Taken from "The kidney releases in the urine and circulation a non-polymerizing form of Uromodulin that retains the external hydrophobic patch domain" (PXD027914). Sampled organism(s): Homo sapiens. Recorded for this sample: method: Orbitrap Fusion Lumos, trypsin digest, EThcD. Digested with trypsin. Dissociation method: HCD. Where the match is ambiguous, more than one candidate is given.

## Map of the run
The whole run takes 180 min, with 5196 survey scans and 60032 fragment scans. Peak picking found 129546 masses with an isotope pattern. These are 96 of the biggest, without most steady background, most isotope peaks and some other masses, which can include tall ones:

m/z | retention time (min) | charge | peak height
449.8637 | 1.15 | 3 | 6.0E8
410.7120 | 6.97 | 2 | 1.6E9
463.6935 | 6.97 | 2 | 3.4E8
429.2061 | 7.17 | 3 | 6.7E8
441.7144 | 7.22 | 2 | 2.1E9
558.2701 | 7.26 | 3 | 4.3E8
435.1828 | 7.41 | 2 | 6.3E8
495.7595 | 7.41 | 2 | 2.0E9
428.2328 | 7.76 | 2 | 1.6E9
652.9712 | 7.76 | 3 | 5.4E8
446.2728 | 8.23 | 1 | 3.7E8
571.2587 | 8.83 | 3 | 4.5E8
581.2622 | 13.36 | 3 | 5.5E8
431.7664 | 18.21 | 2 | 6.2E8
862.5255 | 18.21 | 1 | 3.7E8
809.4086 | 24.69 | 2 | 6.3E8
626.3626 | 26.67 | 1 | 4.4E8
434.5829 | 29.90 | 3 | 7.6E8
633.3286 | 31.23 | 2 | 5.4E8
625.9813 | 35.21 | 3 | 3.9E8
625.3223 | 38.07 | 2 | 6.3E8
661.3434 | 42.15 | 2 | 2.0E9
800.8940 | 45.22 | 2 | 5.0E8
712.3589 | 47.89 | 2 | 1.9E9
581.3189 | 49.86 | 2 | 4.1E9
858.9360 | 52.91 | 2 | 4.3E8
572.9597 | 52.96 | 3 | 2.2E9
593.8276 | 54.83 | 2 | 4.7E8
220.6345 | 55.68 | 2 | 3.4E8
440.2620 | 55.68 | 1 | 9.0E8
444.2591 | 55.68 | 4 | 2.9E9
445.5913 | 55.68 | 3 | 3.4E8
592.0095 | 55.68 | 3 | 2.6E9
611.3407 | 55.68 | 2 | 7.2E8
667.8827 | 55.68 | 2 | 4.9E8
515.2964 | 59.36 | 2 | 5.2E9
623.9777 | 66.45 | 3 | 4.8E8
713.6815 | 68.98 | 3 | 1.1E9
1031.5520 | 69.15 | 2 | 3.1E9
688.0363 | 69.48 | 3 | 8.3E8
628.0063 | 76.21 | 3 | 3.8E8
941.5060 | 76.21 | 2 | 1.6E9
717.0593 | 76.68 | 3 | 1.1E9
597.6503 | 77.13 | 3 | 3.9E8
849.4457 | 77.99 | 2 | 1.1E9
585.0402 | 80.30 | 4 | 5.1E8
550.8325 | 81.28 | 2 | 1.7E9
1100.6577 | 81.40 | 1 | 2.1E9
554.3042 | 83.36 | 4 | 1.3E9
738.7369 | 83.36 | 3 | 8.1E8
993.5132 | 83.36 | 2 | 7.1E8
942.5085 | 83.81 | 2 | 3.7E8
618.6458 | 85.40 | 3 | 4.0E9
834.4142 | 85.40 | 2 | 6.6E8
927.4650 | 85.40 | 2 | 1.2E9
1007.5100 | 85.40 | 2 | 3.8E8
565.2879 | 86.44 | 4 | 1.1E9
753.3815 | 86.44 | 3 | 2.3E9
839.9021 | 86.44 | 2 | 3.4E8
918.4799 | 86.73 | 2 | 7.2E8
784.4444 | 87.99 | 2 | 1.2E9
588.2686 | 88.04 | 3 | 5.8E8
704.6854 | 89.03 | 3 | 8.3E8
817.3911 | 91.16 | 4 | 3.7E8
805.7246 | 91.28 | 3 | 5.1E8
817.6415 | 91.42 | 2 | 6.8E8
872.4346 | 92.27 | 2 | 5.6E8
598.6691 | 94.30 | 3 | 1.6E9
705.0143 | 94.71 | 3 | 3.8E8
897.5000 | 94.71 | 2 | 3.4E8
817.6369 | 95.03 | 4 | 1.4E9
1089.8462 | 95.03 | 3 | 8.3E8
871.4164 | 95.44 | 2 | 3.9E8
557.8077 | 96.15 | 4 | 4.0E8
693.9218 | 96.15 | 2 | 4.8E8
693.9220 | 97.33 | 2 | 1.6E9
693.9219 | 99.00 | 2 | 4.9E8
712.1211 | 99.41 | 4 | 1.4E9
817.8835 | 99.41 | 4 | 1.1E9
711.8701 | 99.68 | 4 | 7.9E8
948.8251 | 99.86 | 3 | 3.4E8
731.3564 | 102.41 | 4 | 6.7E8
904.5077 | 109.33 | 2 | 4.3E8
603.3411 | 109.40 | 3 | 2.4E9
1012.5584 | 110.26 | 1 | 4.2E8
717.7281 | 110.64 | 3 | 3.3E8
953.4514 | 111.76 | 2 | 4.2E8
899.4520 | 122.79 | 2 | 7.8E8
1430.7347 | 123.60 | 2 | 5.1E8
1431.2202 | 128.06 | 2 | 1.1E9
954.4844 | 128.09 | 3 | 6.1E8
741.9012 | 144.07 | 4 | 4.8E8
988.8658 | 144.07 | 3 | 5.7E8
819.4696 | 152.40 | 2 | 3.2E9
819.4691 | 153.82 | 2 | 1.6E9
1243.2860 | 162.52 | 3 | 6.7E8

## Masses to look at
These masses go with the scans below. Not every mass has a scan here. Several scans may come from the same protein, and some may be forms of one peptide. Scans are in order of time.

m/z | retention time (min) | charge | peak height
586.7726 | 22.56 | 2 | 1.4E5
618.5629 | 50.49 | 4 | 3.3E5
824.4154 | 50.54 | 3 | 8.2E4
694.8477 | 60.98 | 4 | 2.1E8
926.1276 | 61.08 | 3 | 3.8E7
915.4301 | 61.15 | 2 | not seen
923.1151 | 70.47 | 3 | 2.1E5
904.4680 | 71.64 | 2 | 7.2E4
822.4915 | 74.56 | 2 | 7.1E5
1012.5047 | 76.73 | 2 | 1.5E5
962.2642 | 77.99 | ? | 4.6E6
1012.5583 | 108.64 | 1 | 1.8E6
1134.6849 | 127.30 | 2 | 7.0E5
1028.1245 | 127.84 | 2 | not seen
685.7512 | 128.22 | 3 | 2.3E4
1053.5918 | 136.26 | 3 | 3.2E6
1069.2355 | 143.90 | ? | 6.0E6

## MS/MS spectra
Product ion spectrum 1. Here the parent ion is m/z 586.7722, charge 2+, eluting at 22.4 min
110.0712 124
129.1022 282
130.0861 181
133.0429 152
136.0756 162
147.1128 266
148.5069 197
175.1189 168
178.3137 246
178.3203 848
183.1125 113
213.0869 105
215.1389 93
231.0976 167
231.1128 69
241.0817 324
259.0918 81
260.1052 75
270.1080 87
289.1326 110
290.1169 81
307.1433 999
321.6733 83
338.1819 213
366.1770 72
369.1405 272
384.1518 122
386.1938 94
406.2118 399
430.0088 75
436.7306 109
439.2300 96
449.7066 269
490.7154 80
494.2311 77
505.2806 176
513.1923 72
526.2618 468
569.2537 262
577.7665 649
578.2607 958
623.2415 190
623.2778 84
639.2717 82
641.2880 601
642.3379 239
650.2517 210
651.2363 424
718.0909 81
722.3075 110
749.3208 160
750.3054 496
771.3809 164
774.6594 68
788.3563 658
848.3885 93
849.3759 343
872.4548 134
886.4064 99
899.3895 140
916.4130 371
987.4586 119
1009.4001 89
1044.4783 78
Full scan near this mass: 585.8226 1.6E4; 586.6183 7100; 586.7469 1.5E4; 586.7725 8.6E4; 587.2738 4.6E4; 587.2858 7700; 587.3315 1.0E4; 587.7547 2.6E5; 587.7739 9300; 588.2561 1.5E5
Candidate: QGTDEHVVC(cam)K 99%
Source protein: Immunoglobulin heavy constant mu (IGHM, P01871)
Marked peaks: 110.0712: imm H, 129.1022: y1-H2O, 130.0861: y1-NH3, 133.0429: imm C(cam), 147.1128: y1, 260.1052: int(VC(cam)), 270.1080: b3-NH3, 289.1326: y2-H2O, 290.1169: y2-NH3, 307.1433: y2, 321.6733: y5++, 366.1770: int(EHV), 384.1518: b4-H2O, 386.1938: y6++, 406.2118: y3, 494.2311: y8++, 505.2806: y4, 513.1923: b5-H2O, 577.7665: precursor-H2O++, 578.2607: precursor-NH3++, 642.3379: y5, 650.2517: b6-H2O, 651.2363: b6-NH3, 749.3208: b7-H2O, 750.3054: b7-NH3, 771.3809: y6, 848.3885: b8-H2O, 849.3759: b8-NH3, 886.4064: y7, 987.4586: y8, 1009.4001: b9-NH3, 1044.4783: y9

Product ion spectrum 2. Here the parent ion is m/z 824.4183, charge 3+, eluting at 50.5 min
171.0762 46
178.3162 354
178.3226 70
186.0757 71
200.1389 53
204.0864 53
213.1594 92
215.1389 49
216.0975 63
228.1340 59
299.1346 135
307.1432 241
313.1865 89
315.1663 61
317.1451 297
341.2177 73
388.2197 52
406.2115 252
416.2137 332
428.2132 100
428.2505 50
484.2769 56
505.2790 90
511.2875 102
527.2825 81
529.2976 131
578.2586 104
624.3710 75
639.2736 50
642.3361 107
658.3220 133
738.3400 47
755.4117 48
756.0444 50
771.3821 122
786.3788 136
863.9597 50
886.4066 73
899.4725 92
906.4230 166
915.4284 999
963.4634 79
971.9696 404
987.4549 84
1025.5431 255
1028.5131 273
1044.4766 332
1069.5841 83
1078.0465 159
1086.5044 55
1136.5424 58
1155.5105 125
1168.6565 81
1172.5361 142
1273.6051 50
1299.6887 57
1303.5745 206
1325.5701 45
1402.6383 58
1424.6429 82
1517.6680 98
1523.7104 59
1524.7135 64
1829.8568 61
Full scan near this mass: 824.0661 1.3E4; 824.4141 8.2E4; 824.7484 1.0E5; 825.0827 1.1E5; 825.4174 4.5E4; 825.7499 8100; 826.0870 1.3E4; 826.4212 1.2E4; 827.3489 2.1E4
Against scan 1, the neutral mass is about 1298.70 Da heavier. Shared peaks include that scan's y2, y3, y4, y5, y6, y7, y8 and y9.
Candidate: TSQVLLPSKDVMQGTDEHVVC(cam)K 99%
Source protein: Immunoglobulin heavy constant mu (IGHM, P01871)
Marked peaks: 171.0762: b2-H2O, 200.1389: int(QV-CO), 213.1594: int(VL), 216.0975: int(SQ), 228.1340: int(QV), 299.1346: b3-H2O, 307.1432: y2, 313.1865: int(PSK), 315.1663: int(SQV), 317.1451: b3, 341.2177: int(QVL), 388.2197: a4, 406.2115: y3, 416.2137: b4, 428.2132: int(PSKD), 428.2505: int(SQVL), 505.2790: y4, 511.2875: b5-H2O, 527.2825: int(PSKDV), 529.2976: b5, 578.2586: y10-NH3++, 624.3710: b6-H2O, 642.3361: y5, 658.3220: int(PSKDVM), 771.3821: y6, 886.4066: y7, 906.4230: y16-H2O++, 915.4284: y16++, 963.4634: y17-NH3++, 971.9696: y17++, 987.4549: y8, 1028.5131: y18++, 1044.4766: y9, 1069.5841: b10, 1078.0465: y19++, 1155.5105: y10-NH3, 1168.6565: b11, 1172.5361: y10, 1299.6887: b12, 1303.5745: y11, 1402.6383: y12, 1517.6680: y13, 1829.8568: y16

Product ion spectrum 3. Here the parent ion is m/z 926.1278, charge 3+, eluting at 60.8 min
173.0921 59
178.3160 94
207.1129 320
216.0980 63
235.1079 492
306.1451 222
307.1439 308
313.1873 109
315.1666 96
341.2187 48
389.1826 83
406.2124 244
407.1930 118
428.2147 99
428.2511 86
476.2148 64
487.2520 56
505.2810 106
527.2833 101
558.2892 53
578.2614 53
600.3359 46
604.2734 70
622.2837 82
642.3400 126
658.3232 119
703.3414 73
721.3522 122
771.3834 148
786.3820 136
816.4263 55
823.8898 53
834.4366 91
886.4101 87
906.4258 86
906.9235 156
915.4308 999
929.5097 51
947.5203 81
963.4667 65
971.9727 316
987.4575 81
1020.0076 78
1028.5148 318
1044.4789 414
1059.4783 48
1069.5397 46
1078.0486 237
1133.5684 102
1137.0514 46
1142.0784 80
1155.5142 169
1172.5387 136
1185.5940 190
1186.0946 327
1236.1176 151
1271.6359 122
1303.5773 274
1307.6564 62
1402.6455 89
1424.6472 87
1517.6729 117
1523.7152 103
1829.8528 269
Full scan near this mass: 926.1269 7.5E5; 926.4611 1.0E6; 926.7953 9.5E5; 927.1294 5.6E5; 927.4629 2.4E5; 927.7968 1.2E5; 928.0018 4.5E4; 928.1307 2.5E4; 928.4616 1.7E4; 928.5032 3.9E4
Compared with scan 2, this peptide measures about 305.13 Da heavier. Shared peaks include scan 2's y11, y12, y13, y16, y16++, y17++, y18++ and y19++. Moved by the same mass: scan 2's b3 to 622.2837 (b6 here), b4 to 721.3522 (b7 here), b5 to 834.4366 (b8 here).
Candidate: YAATSQVLLPSKDVMQGTDEHVVC(cam)K 99%
Source protein: Immunoglobulin heavy constant mu (IGHM, P01871)
Marked peaks: 173.0921: int(AT), 207.1129: a2, 216.0980: int(SQ), 235.1079: b2, 306.1451: b3, 307.1439: y2, 313.1873: int(PSK), 315.1666: int(SQV), 341.2187: int(QVL), 389.1826: b4-H2O, 406.2124: y3, 407.1930: b4, 428.2147: int(PSKD), 428.2511: int(SQVL), 476.2148: b5-H2O, 505.2810: y4, 527.2833: int(PSKDV), 578.2614: y10-NH3++, 604.2734: b6-H2O, 622.2837: b6, 642.3400: y5, 658.3232: int(PSKDVM), 703.3414: b7-H2O, 721.3522: b7, 771.3834: y6, 816.4263: b8-H2O, 834.4366: b8, 886.4101: y7, 906.4258: y16-H2O++, 906.9235: y16-NH3++, 915.4308: y16++, 929.5097: b9-H2O, 947.5203: b9, 963.4667: y17-NH3++, 971.9727: y17++, 987.4575: y8, 1020.0076: y18-NH3++, 1028.5148: y18++, 1044.4789: y9, 1069.5397: y19-NH3++, 1078.0486: y19++, 1133.5684: y20-NH3++, 1142.0784: y20++, 1155.5142: y10-NH3, 1172.5387: y10, 1185.5940: y21++, 1186.0946: b22++, 1236.1176: y22++, 1271.6359: y23++, 1303.5773: y11, 1402.6455: y12, 1517.6729: y13, 1829.8528: y16

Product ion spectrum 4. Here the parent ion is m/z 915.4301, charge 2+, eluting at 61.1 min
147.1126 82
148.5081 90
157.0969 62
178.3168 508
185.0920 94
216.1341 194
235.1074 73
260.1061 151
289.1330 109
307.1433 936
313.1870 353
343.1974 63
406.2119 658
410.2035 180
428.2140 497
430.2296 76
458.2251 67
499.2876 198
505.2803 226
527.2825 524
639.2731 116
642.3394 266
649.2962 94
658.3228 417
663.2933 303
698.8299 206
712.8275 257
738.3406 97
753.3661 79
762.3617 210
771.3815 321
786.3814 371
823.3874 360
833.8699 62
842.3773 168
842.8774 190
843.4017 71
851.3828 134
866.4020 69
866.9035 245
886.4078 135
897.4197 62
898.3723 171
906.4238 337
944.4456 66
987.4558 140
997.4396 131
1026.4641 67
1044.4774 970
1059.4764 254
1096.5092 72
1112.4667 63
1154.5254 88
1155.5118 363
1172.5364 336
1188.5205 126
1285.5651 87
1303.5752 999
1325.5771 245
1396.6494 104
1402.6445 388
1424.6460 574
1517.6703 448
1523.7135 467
Against scan 2, this peptide measures about 641.39 Da lighter. The peaks in common include scan 2's y6, y7, y8, y9, y10, y11, y12 and y13. Shifted by that mass: scan 2's b11 to 527.2825 (b5 here).
Candidate: PSKDVMQGTDEHVVC(cam)K 99%
Source protein: Immunoglobulin heavy constant mu (IGHM, P01871)
Marked peaks: 147.1126: y1, 157.0969: a2, 185.0920: b2, 216.1341: int(SK), 260.1061: int(MQ), 289.1330: y2-H2O, 307.1433: y2, 313.1870: b3, 343.1974: int(KDV), 406.2119: y3, 410.2035: b4-H2O, 428.2140: b4, 430.2296: int(SKDV), 499.2876: a5, 505.2803: y4, 527.2825: b5, 642.3394: y5, 658.3228: b6, 663.2933: b12++, 712.8275: b13++, 753.3661: y6-H2O, 762.3617: b14++, 771.3815: y6, 786.3814: b7, 823.3874: y14++, 833.8699: b15-NH3++, 842.3773: b15++, 842.8774: b15++ isotope, 843.4017: b8, 866.9035: y15++, 886.4078: y7, 906.4238: precursor-H2O++, 944.4456: b9, 987.4558: y8, 1026.4641: y9-H2O, 1044.4774: y9, 1059.4764: b10, 1154.5254: y10-H2O, 1155.5118: y10-NH3, 1172.5364: y10, 1188.5205: b11, 1285.5651: y11-H2O, 1303.5752: y11, 1325.5771: b12, 1396.6494: a13, 1402.6445: y12, 1424.6460: b13, 1517.6703: y13, 1523.7135: b14

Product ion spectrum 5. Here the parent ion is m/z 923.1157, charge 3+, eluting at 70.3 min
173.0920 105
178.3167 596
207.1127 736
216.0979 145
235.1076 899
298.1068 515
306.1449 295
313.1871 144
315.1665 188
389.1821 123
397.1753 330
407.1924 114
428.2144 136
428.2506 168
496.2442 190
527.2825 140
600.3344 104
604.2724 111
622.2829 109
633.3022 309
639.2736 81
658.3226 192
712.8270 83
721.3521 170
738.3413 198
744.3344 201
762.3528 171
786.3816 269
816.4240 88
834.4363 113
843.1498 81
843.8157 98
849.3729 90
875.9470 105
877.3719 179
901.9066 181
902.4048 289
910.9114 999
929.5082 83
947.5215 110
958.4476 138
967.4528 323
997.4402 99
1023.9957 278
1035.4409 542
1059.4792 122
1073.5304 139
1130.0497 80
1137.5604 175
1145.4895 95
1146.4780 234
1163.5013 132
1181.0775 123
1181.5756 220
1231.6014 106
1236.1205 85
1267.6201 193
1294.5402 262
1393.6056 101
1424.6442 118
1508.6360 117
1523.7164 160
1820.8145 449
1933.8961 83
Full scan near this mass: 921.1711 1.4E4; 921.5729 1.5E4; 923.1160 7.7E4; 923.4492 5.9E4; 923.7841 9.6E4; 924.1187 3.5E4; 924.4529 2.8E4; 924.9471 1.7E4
Relative to scan 3, this peptide measures about 9.04 Da lighter. The peaks in common include that scan's b2, b3, b4, b6, b7, b8 and b9. Shifted by that mass: that scan's y2 to 298.1068, y3 to 397.1753, y4 to 496.2442, y5 to 633.3022, y7 to 877.3719.
Candidate: YAATSQVLLPSKDVMQGTDEHVVC(triox)K 90%
Source protein: Immunoglobulin heavy constant mu (IGHM, P01871)
Marked peaks: 173.0920: int(AT), 207.1127: a2, 216.0979: int(SQ), 235.1076: b2, 298.1068: y2, 306.1449: b3, 313.1871: int(PSK), 315.1665: int(SQV), 389.1821: b4-H2O, 397.1753: y3, 407.1924: b4, 428.2144: int(PSKD), 428.2506: int(SQVL), 496.2442: y4, 527.2825: int(PSKDV), 604.2724: b6-H2O, 622.2829: b6, 633.3022: y5, 658.3226: int(PSKDVM), 721.3521: b7, 744.3344: y6-H2O, 816.4240: b8-H2O, 834.4363: b8, 877.3719: y7, 901.9066: y16-H2O++, 902.4048: y16-NH3++, 910.9114: y16++, 929.5082: b9-H2O, 947.5215: b9, 958.4476: y17-H2O++, 967.4528: y17++, 1023.9957: y18++, 1035.4409: y9, 1073.5304: y19++, 1137.5604: y20++, 1145.4895: y10-H2O, 1146.4780: y10-NH3, 1163.5013: y10, 1181.0775: y21++, 1181.5756: y21++ isotope, 1231.6014: y22++, 1294.5402: y11, 1393.6056: y12, 1508.6360: y13, 1820.8145: y16, 1933.8961: y17

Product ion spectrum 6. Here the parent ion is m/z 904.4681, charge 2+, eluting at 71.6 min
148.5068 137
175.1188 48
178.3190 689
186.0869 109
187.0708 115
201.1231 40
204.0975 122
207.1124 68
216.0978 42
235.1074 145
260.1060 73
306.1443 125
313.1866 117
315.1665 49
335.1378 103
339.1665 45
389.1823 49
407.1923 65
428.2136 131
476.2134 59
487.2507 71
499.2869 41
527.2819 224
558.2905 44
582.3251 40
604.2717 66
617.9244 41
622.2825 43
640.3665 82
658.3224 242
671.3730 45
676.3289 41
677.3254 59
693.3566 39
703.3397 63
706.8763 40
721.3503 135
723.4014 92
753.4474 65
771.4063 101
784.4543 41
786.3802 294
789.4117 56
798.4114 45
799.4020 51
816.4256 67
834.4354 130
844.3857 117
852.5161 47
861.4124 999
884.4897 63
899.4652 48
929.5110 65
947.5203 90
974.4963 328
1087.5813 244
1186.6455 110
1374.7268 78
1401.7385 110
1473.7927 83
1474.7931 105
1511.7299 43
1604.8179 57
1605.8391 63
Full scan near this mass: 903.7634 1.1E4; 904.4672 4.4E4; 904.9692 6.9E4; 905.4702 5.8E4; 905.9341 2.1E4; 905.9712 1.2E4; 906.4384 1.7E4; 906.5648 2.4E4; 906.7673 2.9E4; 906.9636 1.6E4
Against scan 3, the neutral mass is about 968.44 Da lighter. Recurring here: that scan's b2, b3, b4, b6, b7, b8 and b9. Moved by the same mass: that scan's y10 to 204.0975 (y2 here), y11 to 335.1378 (y3 here), y16 to 861.4124 (y8 here).
Candidate: YAATSQVLLPSKDVMQG 99%
Source protein: Immunoglobulin heavy constant mu (IGHM, P01871) (or a close relative)
Marked peaks: 186.0869: y2-H2O, 187.0708: y2-NH3, 204.0975: y2, 207.1124: a2, 216.0978: int(SQ), 235.1074: b2, 260.1060: int(MQ), 306.1443: b3, 313.1866: int(PSK), 315.1665: int(SQV), 335.1378: y3, 389.1823: b4-H2O, 407.1923: b4, 428.2136: int(PSKD), 476.2134: b5-H2O, 527.2819: int(PSKDV), 604.2717: b6-H2O, 622.2825: b6, 658.3224: int(PSKDVM), 677.3254: y6, 693.3566: a7, 703.3397: b7-H2O, 721.3503: b7, 816.4256: b8-H2O, 834.4354: b8, 844.3857: y8-NH3, 861.4124: y8, 929.5110: b9-H2O, 947.5203: b9, 974.4963: y9, 1087.5813: y10, 1186.6455: y11, 1374.7268: b13, 1401.7385: y13, 1473.7927: b14, 1474.7931: b14 isotope

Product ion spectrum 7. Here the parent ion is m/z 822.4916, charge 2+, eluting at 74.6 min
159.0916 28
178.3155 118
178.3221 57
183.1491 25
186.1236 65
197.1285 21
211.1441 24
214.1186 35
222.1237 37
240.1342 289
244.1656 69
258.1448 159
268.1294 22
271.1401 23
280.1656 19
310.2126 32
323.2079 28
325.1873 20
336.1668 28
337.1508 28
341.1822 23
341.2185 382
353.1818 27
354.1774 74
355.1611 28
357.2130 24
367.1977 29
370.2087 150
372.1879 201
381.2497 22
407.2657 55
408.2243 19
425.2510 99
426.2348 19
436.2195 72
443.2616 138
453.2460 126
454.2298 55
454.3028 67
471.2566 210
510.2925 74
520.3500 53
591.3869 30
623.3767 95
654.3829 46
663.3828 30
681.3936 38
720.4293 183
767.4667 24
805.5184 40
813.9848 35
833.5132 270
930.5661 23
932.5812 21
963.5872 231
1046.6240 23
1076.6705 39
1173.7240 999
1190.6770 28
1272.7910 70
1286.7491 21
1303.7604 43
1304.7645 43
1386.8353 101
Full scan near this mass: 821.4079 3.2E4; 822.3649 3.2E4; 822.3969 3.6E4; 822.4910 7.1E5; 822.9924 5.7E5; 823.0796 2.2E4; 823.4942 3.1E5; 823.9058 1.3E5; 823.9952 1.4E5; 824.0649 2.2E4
Candidate: EKNVPLPVIAELPPK 99%
Source protein: Immunoglobulin heavy constant mu (IGHM, P01871)
Marked peaks: 183.1491: int(PL-CO), 186.1236: int(NV-CO), 197.1285: int(VP), 211.1441: int(PL), 214.1186: int(NV), 240.1342: b2-H2O, 244.1656: y2, 258.1448: b2, 310.2126: int(VPL), 323.2079: y3-H2O, 341.2185: y3, 354.1774: b3-H2O, 355.1611: b3-NH3, 372.1879: b3, 381.2497: int(PVIA), 407.2657: int(VPLP), 443.2616: a4, 453.2460: b4-H2O, 454.2298: b4-NH3, 454.3028: y4, 471.2566: b4, 510.2925: int(PVIAE), 520.3500: int(PLPVI), 591.3869: int(PLPVIA), 623.3767: int(PVIAEL), 654.3829: y6, 663.3828: b6-H2O, 681.3936: b6, 767.4667: y7, 813.9848: precursor-NH3++, 963.5872: y9, 1076.6705: y10, 1173.7240: y11, 1190.6770: b11, 1272.7910: y12, 1303.7604: b12, 1304.7645: b12 isotope, 1386.8353: y13

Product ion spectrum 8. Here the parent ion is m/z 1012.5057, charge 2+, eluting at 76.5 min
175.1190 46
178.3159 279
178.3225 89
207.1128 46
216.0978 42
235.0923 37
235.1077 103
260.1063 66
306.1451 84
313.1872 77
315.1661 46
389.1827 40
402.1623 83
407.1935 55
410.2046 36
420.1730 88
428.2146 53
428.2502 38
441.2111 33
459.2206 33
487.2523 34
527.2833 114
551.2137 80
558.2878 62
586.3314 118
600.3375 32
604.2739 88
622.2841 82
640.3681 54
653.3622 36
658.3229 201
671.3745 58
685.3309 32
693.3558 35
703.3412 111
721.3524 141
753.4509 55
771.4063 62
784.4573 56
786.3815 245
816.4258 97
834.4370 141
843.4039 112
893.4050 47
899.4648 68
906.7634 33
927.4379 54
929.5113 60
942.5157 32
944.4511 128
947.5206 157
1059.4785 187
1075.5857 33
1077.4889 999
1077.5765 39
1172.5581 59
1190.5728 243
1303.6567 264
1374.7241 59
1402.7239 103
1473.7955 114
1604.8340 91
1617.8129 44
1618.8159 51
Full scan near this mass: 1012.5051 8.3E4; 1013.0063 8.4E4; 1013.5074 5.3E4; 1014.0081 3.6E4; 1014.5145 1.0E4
Compared with scan 6, the neutral mass is about 216.08 Da heavier. Recurring here: that scan's b3, b4, b6, b7, b8, b9, b13 and b14. Shifted by that mass: that scan's y2 to 420.1730 (y4 here), y3 to 551.2137 (y5 here), y6 to 893.4050 (y8 here), y8 to 1077.4889 (y10 here), y9 to 1190.5728 (y11 here).
Candidate: YAATSQVLLPSKDVMQGTD 99%
Source protein: Immunoglobulin heavy constant mu (IGHM, P01871) (or a close relative)
Marked peaks: 207.1128: a2, 216.0978: int(SQ), 235.0923: y2, 235.1077: b2, 260.1063: int(MQ), 306.1451: b3, 313.1872: int(PSK), 315.1661: int(SQV), 389.1827: b4-H2O, 402.1623: y4-H2O, 407.1935: b4, 420.1730: y4, 428.2146: int(PSKD), 428.2502: int(SQVL), 527.2833: int(PSKDV), 551.2137: y5, 604.2739: b6-H2O, 622.2841: b6, 658.3229: int(PSKDVM), 693.3558: y13-NH3++, 703.3412: b7-H2O, 721.3524: b7, 816.4258: b8-H2O, 834.4370: b8, 893.4050: y8, 929.5113: b9-H2O, 947.5206: b9, 1059.4785: y10-H2O, 1077.4889: y10, 1172.5581: y11-H2O, 1190.5728: y11, 1303.6567: y12, 1374.7241: b13, 1402.7239: y13, 1473.7955: b14, 1604.8340: b15, 1617.8129: y15, 1618.8159: y15 isotope

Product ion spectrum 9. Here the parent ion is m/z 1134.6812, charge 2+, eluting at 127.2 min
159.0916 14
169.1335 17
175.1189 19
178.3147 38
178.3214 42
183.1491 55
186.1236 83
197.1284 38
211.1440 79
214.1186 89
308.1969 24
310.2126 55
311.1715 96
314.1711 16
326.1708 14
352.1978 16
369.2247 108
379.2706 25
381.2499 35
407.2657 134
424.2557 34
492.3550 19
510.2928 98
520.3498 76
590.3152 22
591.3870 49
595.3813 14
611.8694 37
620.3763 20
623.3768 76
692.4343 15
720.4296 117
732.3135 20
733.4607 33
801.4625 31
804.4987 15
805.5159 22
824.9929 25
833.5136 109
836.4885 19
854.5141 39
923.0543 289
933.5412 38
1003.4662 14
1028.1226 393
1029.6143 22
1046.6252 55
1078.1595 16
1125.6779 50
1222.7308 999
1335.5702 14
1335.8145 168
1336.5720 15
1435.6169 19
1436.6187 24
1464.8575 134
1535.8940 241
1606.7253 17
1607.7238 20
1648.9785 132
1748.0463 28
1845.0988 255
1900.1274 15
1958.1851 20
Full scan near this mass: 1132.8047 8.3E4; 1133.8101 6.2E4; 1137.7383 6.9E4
Candidate: NVPLPVIAELPPKVSVFVPPR 99%
Source protein: Immunoglobulin heavy constant mu (IGHM, P01871) (or a close relative)
Marked peaks: 169.1335: int(VP-CO), 175.1189: y1, 183.1491: int(PL-CO), 186.1236: a2, 197.1284: int(VP), 211.1440: int(PL), 214.1186: b2, 308.1969: int(PLP), 310.2126: int(VPL), 311.1715: b3, 314.1711: int(IAE), 352.1978: y3-NH3, 369.2247: y3, 381.2499: int(PVIA), 407.2657: int(VPLP), 424.2557: b4, 510.2928: int(PVIAE), 520.3498: int(PLPVI), 591.3870: int(PLPVIA), 611.8694: y11++, 620.3763: b6, 623.3768: int(PVIAEL), 733.4607: b7, 801.4625: y7, 804.4987: b8, 824.9929: y15++, 923.0543: y17++, 933.5412: b9, 1028.1226: y19++, 1046.6252: b10, 1125.6779: y10, 1222.7308: y11, 1335.8145: y12, 1464.8575: y13, 1535.8940: y14, 1648.9785: y15, 1748.0463: y16, 1845.0988: y17, 1900.1274: b18, 1958.1851: y18

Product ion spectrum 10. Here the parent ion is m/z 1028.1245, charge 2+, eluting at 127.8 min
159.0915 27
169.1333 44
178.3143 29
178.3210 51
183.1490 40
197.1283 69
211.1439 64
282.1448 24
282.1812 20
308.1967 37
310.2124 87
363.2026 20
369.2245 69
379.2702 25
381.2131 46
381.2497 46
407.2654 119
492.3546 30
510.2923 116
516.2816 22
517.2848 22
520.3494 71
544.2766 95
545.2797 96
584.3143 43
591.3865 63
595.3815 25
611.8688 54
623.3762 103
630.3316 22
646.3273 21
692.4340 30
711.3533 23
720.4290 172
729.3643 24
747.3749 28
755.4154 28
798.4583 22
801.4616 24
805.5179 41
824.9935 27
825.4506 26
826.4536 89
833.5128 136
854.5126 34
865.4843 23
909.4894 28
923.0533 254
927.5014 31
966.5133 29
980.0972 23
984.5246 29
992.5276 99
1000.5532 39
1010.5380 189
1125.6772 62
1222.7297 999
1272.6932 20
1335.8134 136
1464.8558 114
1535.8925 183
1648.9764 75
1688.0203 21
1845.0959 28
Compared with scan 9, this peptide measures about 213.11 Da lighter. Recurring here: that scan's y11++, y12, y13, y14, y15, y15++, y17 and y17++. Shifted by that mass: scan 9's b4 to 211.1439 (b2 here), b6 to 407.2654 (b4 here), b7 to 520.3494 (b5 here), b8 to 591.3865 (b6 here), b9 to 720.4290 (b7 here).
Candidate: PLPVIAELPPKVSVFVPPR 99%
Source protein: Immunoglobulin heavy constant mu (IGHM, P01871) (or a close relative)
Marked peaks: 169.1333: int(PV-CO), 183.1490: a2, 197.1283: int(PV), 211.1439: b2, 308.1967: b3, 310.2124: int(LPV), 369.2245: y3, 379.2702: a4, 381.2497: int(PVIA), 407.2654: b4, 492.3546: a5, 510.2923: int(PVIAE), 520.3494: b5, 591.3865: b6, 611.8688: y11++, 623.3762: int(PVIAEL), 692.4340: a7, 720.4290: b7, 801.4616: y7, 805.5179: a8, 824.9935: y15++, 833.5128: b8, 923.0533: y17++, 1125.6772: y10, 1222.7297: y11, 1335.8134: y12, 1464.8558: y13, 1535.8925: y14, 1648.9764: y15, 1845.0959: y17

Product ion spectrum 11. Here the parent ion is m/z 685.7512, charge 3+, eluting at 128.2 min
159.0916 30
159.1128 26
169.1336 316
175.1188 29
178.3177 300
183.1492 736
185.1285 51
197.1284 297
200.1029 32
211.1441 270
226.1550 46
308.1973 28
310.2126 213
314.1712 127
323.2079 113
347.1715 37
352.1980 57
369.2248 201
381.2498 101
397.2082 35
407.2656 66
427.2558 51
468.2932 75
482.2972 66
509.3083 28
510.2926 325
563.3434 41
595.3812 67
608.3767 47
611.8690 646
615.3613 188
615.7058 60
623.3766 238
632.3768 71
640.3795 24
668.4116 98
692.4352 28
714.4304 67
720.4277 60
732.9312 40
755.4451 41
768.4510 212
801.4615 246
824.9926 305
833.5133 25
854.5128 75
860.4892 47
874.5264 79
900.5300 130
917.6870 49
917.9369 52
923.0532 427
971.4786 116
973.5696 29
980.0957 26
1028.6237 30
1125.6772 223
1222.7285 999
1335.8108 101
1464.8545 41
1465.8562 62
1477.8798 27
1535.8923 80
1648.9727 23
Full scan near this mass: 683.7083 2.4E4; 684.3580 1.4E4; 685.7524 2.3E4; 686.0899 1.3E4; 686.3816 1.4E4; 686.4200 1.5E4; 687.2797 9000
Same neutral mass as scan 10, at another charge and at about the same time. Recurring here: scan 10's y11, y11++, y12, y13, y14, y15, y15++ and y17++.
Candidate: PLPVIAELPPKVSVFVPPR 99%
Source protein: Immunoglobulin heavy constant mu (IGHM, P01871) (or a close relative)
Marked peaks: 169.1336: int(PV-CO), 175.1188: y1, 183.1492: a2, 185.1285: int(IA), 197.1284: int(PV), 211.1441: b2, 226.1550: int(PK), 308.1973: b3, 310.2126: int(LPV), 314.1712: int(IAE), 323.2079: int(PPK), 352.1980: y3-NH3, 369.2248: y3, 381.2498: int(PVIA), 407.2656: b4, 427.2558: int(IAEL), 468.2932: y4, 509.3083: int(PPKVS), 510.2926: int(PVIAE), 563.3434: y10++, 608.3767: int(PPKVSV), 611.8690: y11++, 615.3613: y5, 615.7058: y17+++, 623.3766: int(PVIAEL), 668.4116: y12++, 692.4352: a7, 714.4304: y6, 720.4277: b7, 732.9312: y13++, 768.4510: y14++, 801.4615: y7, 824.9926: y15++, 833.5133: b8, 874.5264: y16++, 900.5300: y8, 923.0532: y17++, 1028.6237: y9, 1125.6772: y10, 1222.7285: y11, 1335.8108: y12, 1464.8545: y13, 1465.8562: y13 isotope, 1535.8923: y14, 1648.9727: y15

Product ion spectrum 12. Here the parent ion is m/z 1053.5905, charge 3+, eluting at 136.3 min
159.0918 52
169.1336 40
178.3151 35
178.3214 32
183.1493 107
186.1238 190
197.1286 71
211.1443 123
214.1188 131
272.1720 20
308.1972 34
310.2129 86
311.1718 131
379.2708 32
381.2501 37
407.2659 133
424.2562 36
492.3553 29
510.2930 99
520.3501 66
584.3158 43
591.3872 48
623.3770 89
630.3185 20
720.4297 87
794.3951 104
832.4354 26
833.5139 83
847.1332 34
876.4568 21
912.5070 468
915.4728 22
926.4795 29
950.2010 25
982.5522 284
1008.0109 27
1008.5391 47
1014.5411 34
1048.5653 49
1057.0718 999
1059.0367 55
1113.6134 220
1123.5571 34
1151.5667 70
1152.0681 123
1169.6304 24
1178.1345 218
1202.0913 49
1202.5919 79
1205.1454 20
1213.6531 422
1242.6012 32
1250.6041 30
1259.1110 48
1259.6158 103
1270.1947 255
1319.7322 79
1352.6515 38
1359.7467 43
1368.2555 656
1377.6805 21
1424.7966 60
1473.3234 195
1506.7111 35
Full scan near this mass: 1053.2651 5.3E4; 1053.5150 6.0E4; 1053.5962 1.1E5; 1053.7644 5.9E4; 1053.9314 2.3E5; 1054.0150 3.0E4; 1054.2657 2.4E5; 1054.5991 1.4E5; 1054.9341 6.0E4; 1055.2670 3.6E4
Against scan 9, the neutral mass is about 890.40 Da heavier. The peaks in common include that scan's b2, b3 and b4. Shifted by that mass, divided by the ion's charge: scan 9's y11++ to 1057.0718 (y19++ here), y15++ to 1270.1947 (y23++ here), y17++ to 1368.2555 (y25++ here), y19++ to 1473.3234 (y27++ here).
Candidate: NVPLPVIAELPPKVSVFVPPRDGFFGNPR 90%
Source protein: Immunoglobulin heavy constant mu (IGHM, P01871) (or a close relative)
Marked peaks: 169.1336: int(VP-CO), 183.1493: int(PL-CO), 186.1238: a2, 197.1286: int(VP), 211.1443: int(PL), 214.1188: b2, 272.1720: y2, 308.1972: int(PLP), 310.2129: int(VPL), 311.1718: b3, 381.2501: int(PVIA), 407.2659: int(VPLP), 424.2562: b4, 510.2930: int(PVIAE), 520.3501: int(PLPVI), 591.3872: int(PLPVIA), 623.3770: int(PVIAEL), 630.3185: y11++, 794.3951: y7, 950.2010: y26+++, 982.5522: y27+++, 1008.5391: y18++, 1048.5653: y19-NH3++, 1057.0718: y19++, 1113.6134: y20++, 1169.6304: y21-NH3++, 1178.1345: y21++, 1205.1454: y22-NH3++, 1213.6531: y22++, 1242.6012: y11-NH3, 1270.1947: y23++, 1319.7322: y24++, 1359.7467: y25-NH3++, 1368.2555: y25++, 1424.7966: y26++, 1473.3234: y27++

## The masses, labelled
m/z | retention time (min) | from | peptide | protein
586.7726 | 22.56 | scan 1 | QGTDEHVVC(cam)K | IGHM
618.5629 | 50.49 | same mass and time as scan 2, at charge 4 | TSQVLLPSKDVMQGTDEHVVC(cam)K | IGHM
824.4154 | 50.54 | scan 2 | TSQVLLPSKDVMQGTDEHVVC(cam)K | IGHM
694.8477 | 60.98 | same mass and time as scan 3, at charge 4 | YAATSQVLLPSKDVMQGTDEHVVC(cam)K | IGHM
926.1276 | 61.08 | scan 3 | YAATSQVLLPSKDVMQGTDEHVVC(cam)K | IGHM
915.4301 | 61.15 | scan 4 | PSKDVMQGTDEHVVC(cam)K | IGHM
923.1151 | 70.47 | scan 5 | YAATSQVLLPSKDVMQGTDEHVVC(triox)K | IGHM
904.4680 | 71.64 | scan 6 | YAATSQVLLPSKDVMQG | IGHM (or a close relative)
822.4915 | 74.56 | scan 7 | EKNVPLPVIAELPPK | IGHM
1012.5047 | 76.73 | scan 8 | YAATSQVLLPSKDVMQGTD | IGHM (or a close relative)
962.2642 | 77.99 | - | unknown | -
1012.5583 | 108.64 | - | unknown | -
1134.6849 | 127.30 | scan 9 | NVPLPVIAELPPKVSVFVPPR | IGHM (or a close relative)
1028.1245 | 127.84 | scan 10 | PLPVIAELPPKVSVFVPPR | IGHM (or a close relative)
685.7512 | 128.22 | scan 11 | PLPVIAELPPKVSVFVPPR | IGHM (or a close relative)
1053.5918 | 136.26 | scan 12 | NVPLPVIAELPPKVSVFVPPRDGFFGNPR | IGHM (or a close relative)
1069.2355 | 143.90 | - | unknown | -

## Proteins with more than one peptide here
- Scans 1, 2, 3, 4, 5, 6, 7, 8, 9, 10, 11 and 12: 10 peptides of Immunoglobulin heavy constant mu (IGHM, P01871). These scans cover residues 65-89 and 98-128 of its 474 residues. 5 of the peptides could also come from a close relative.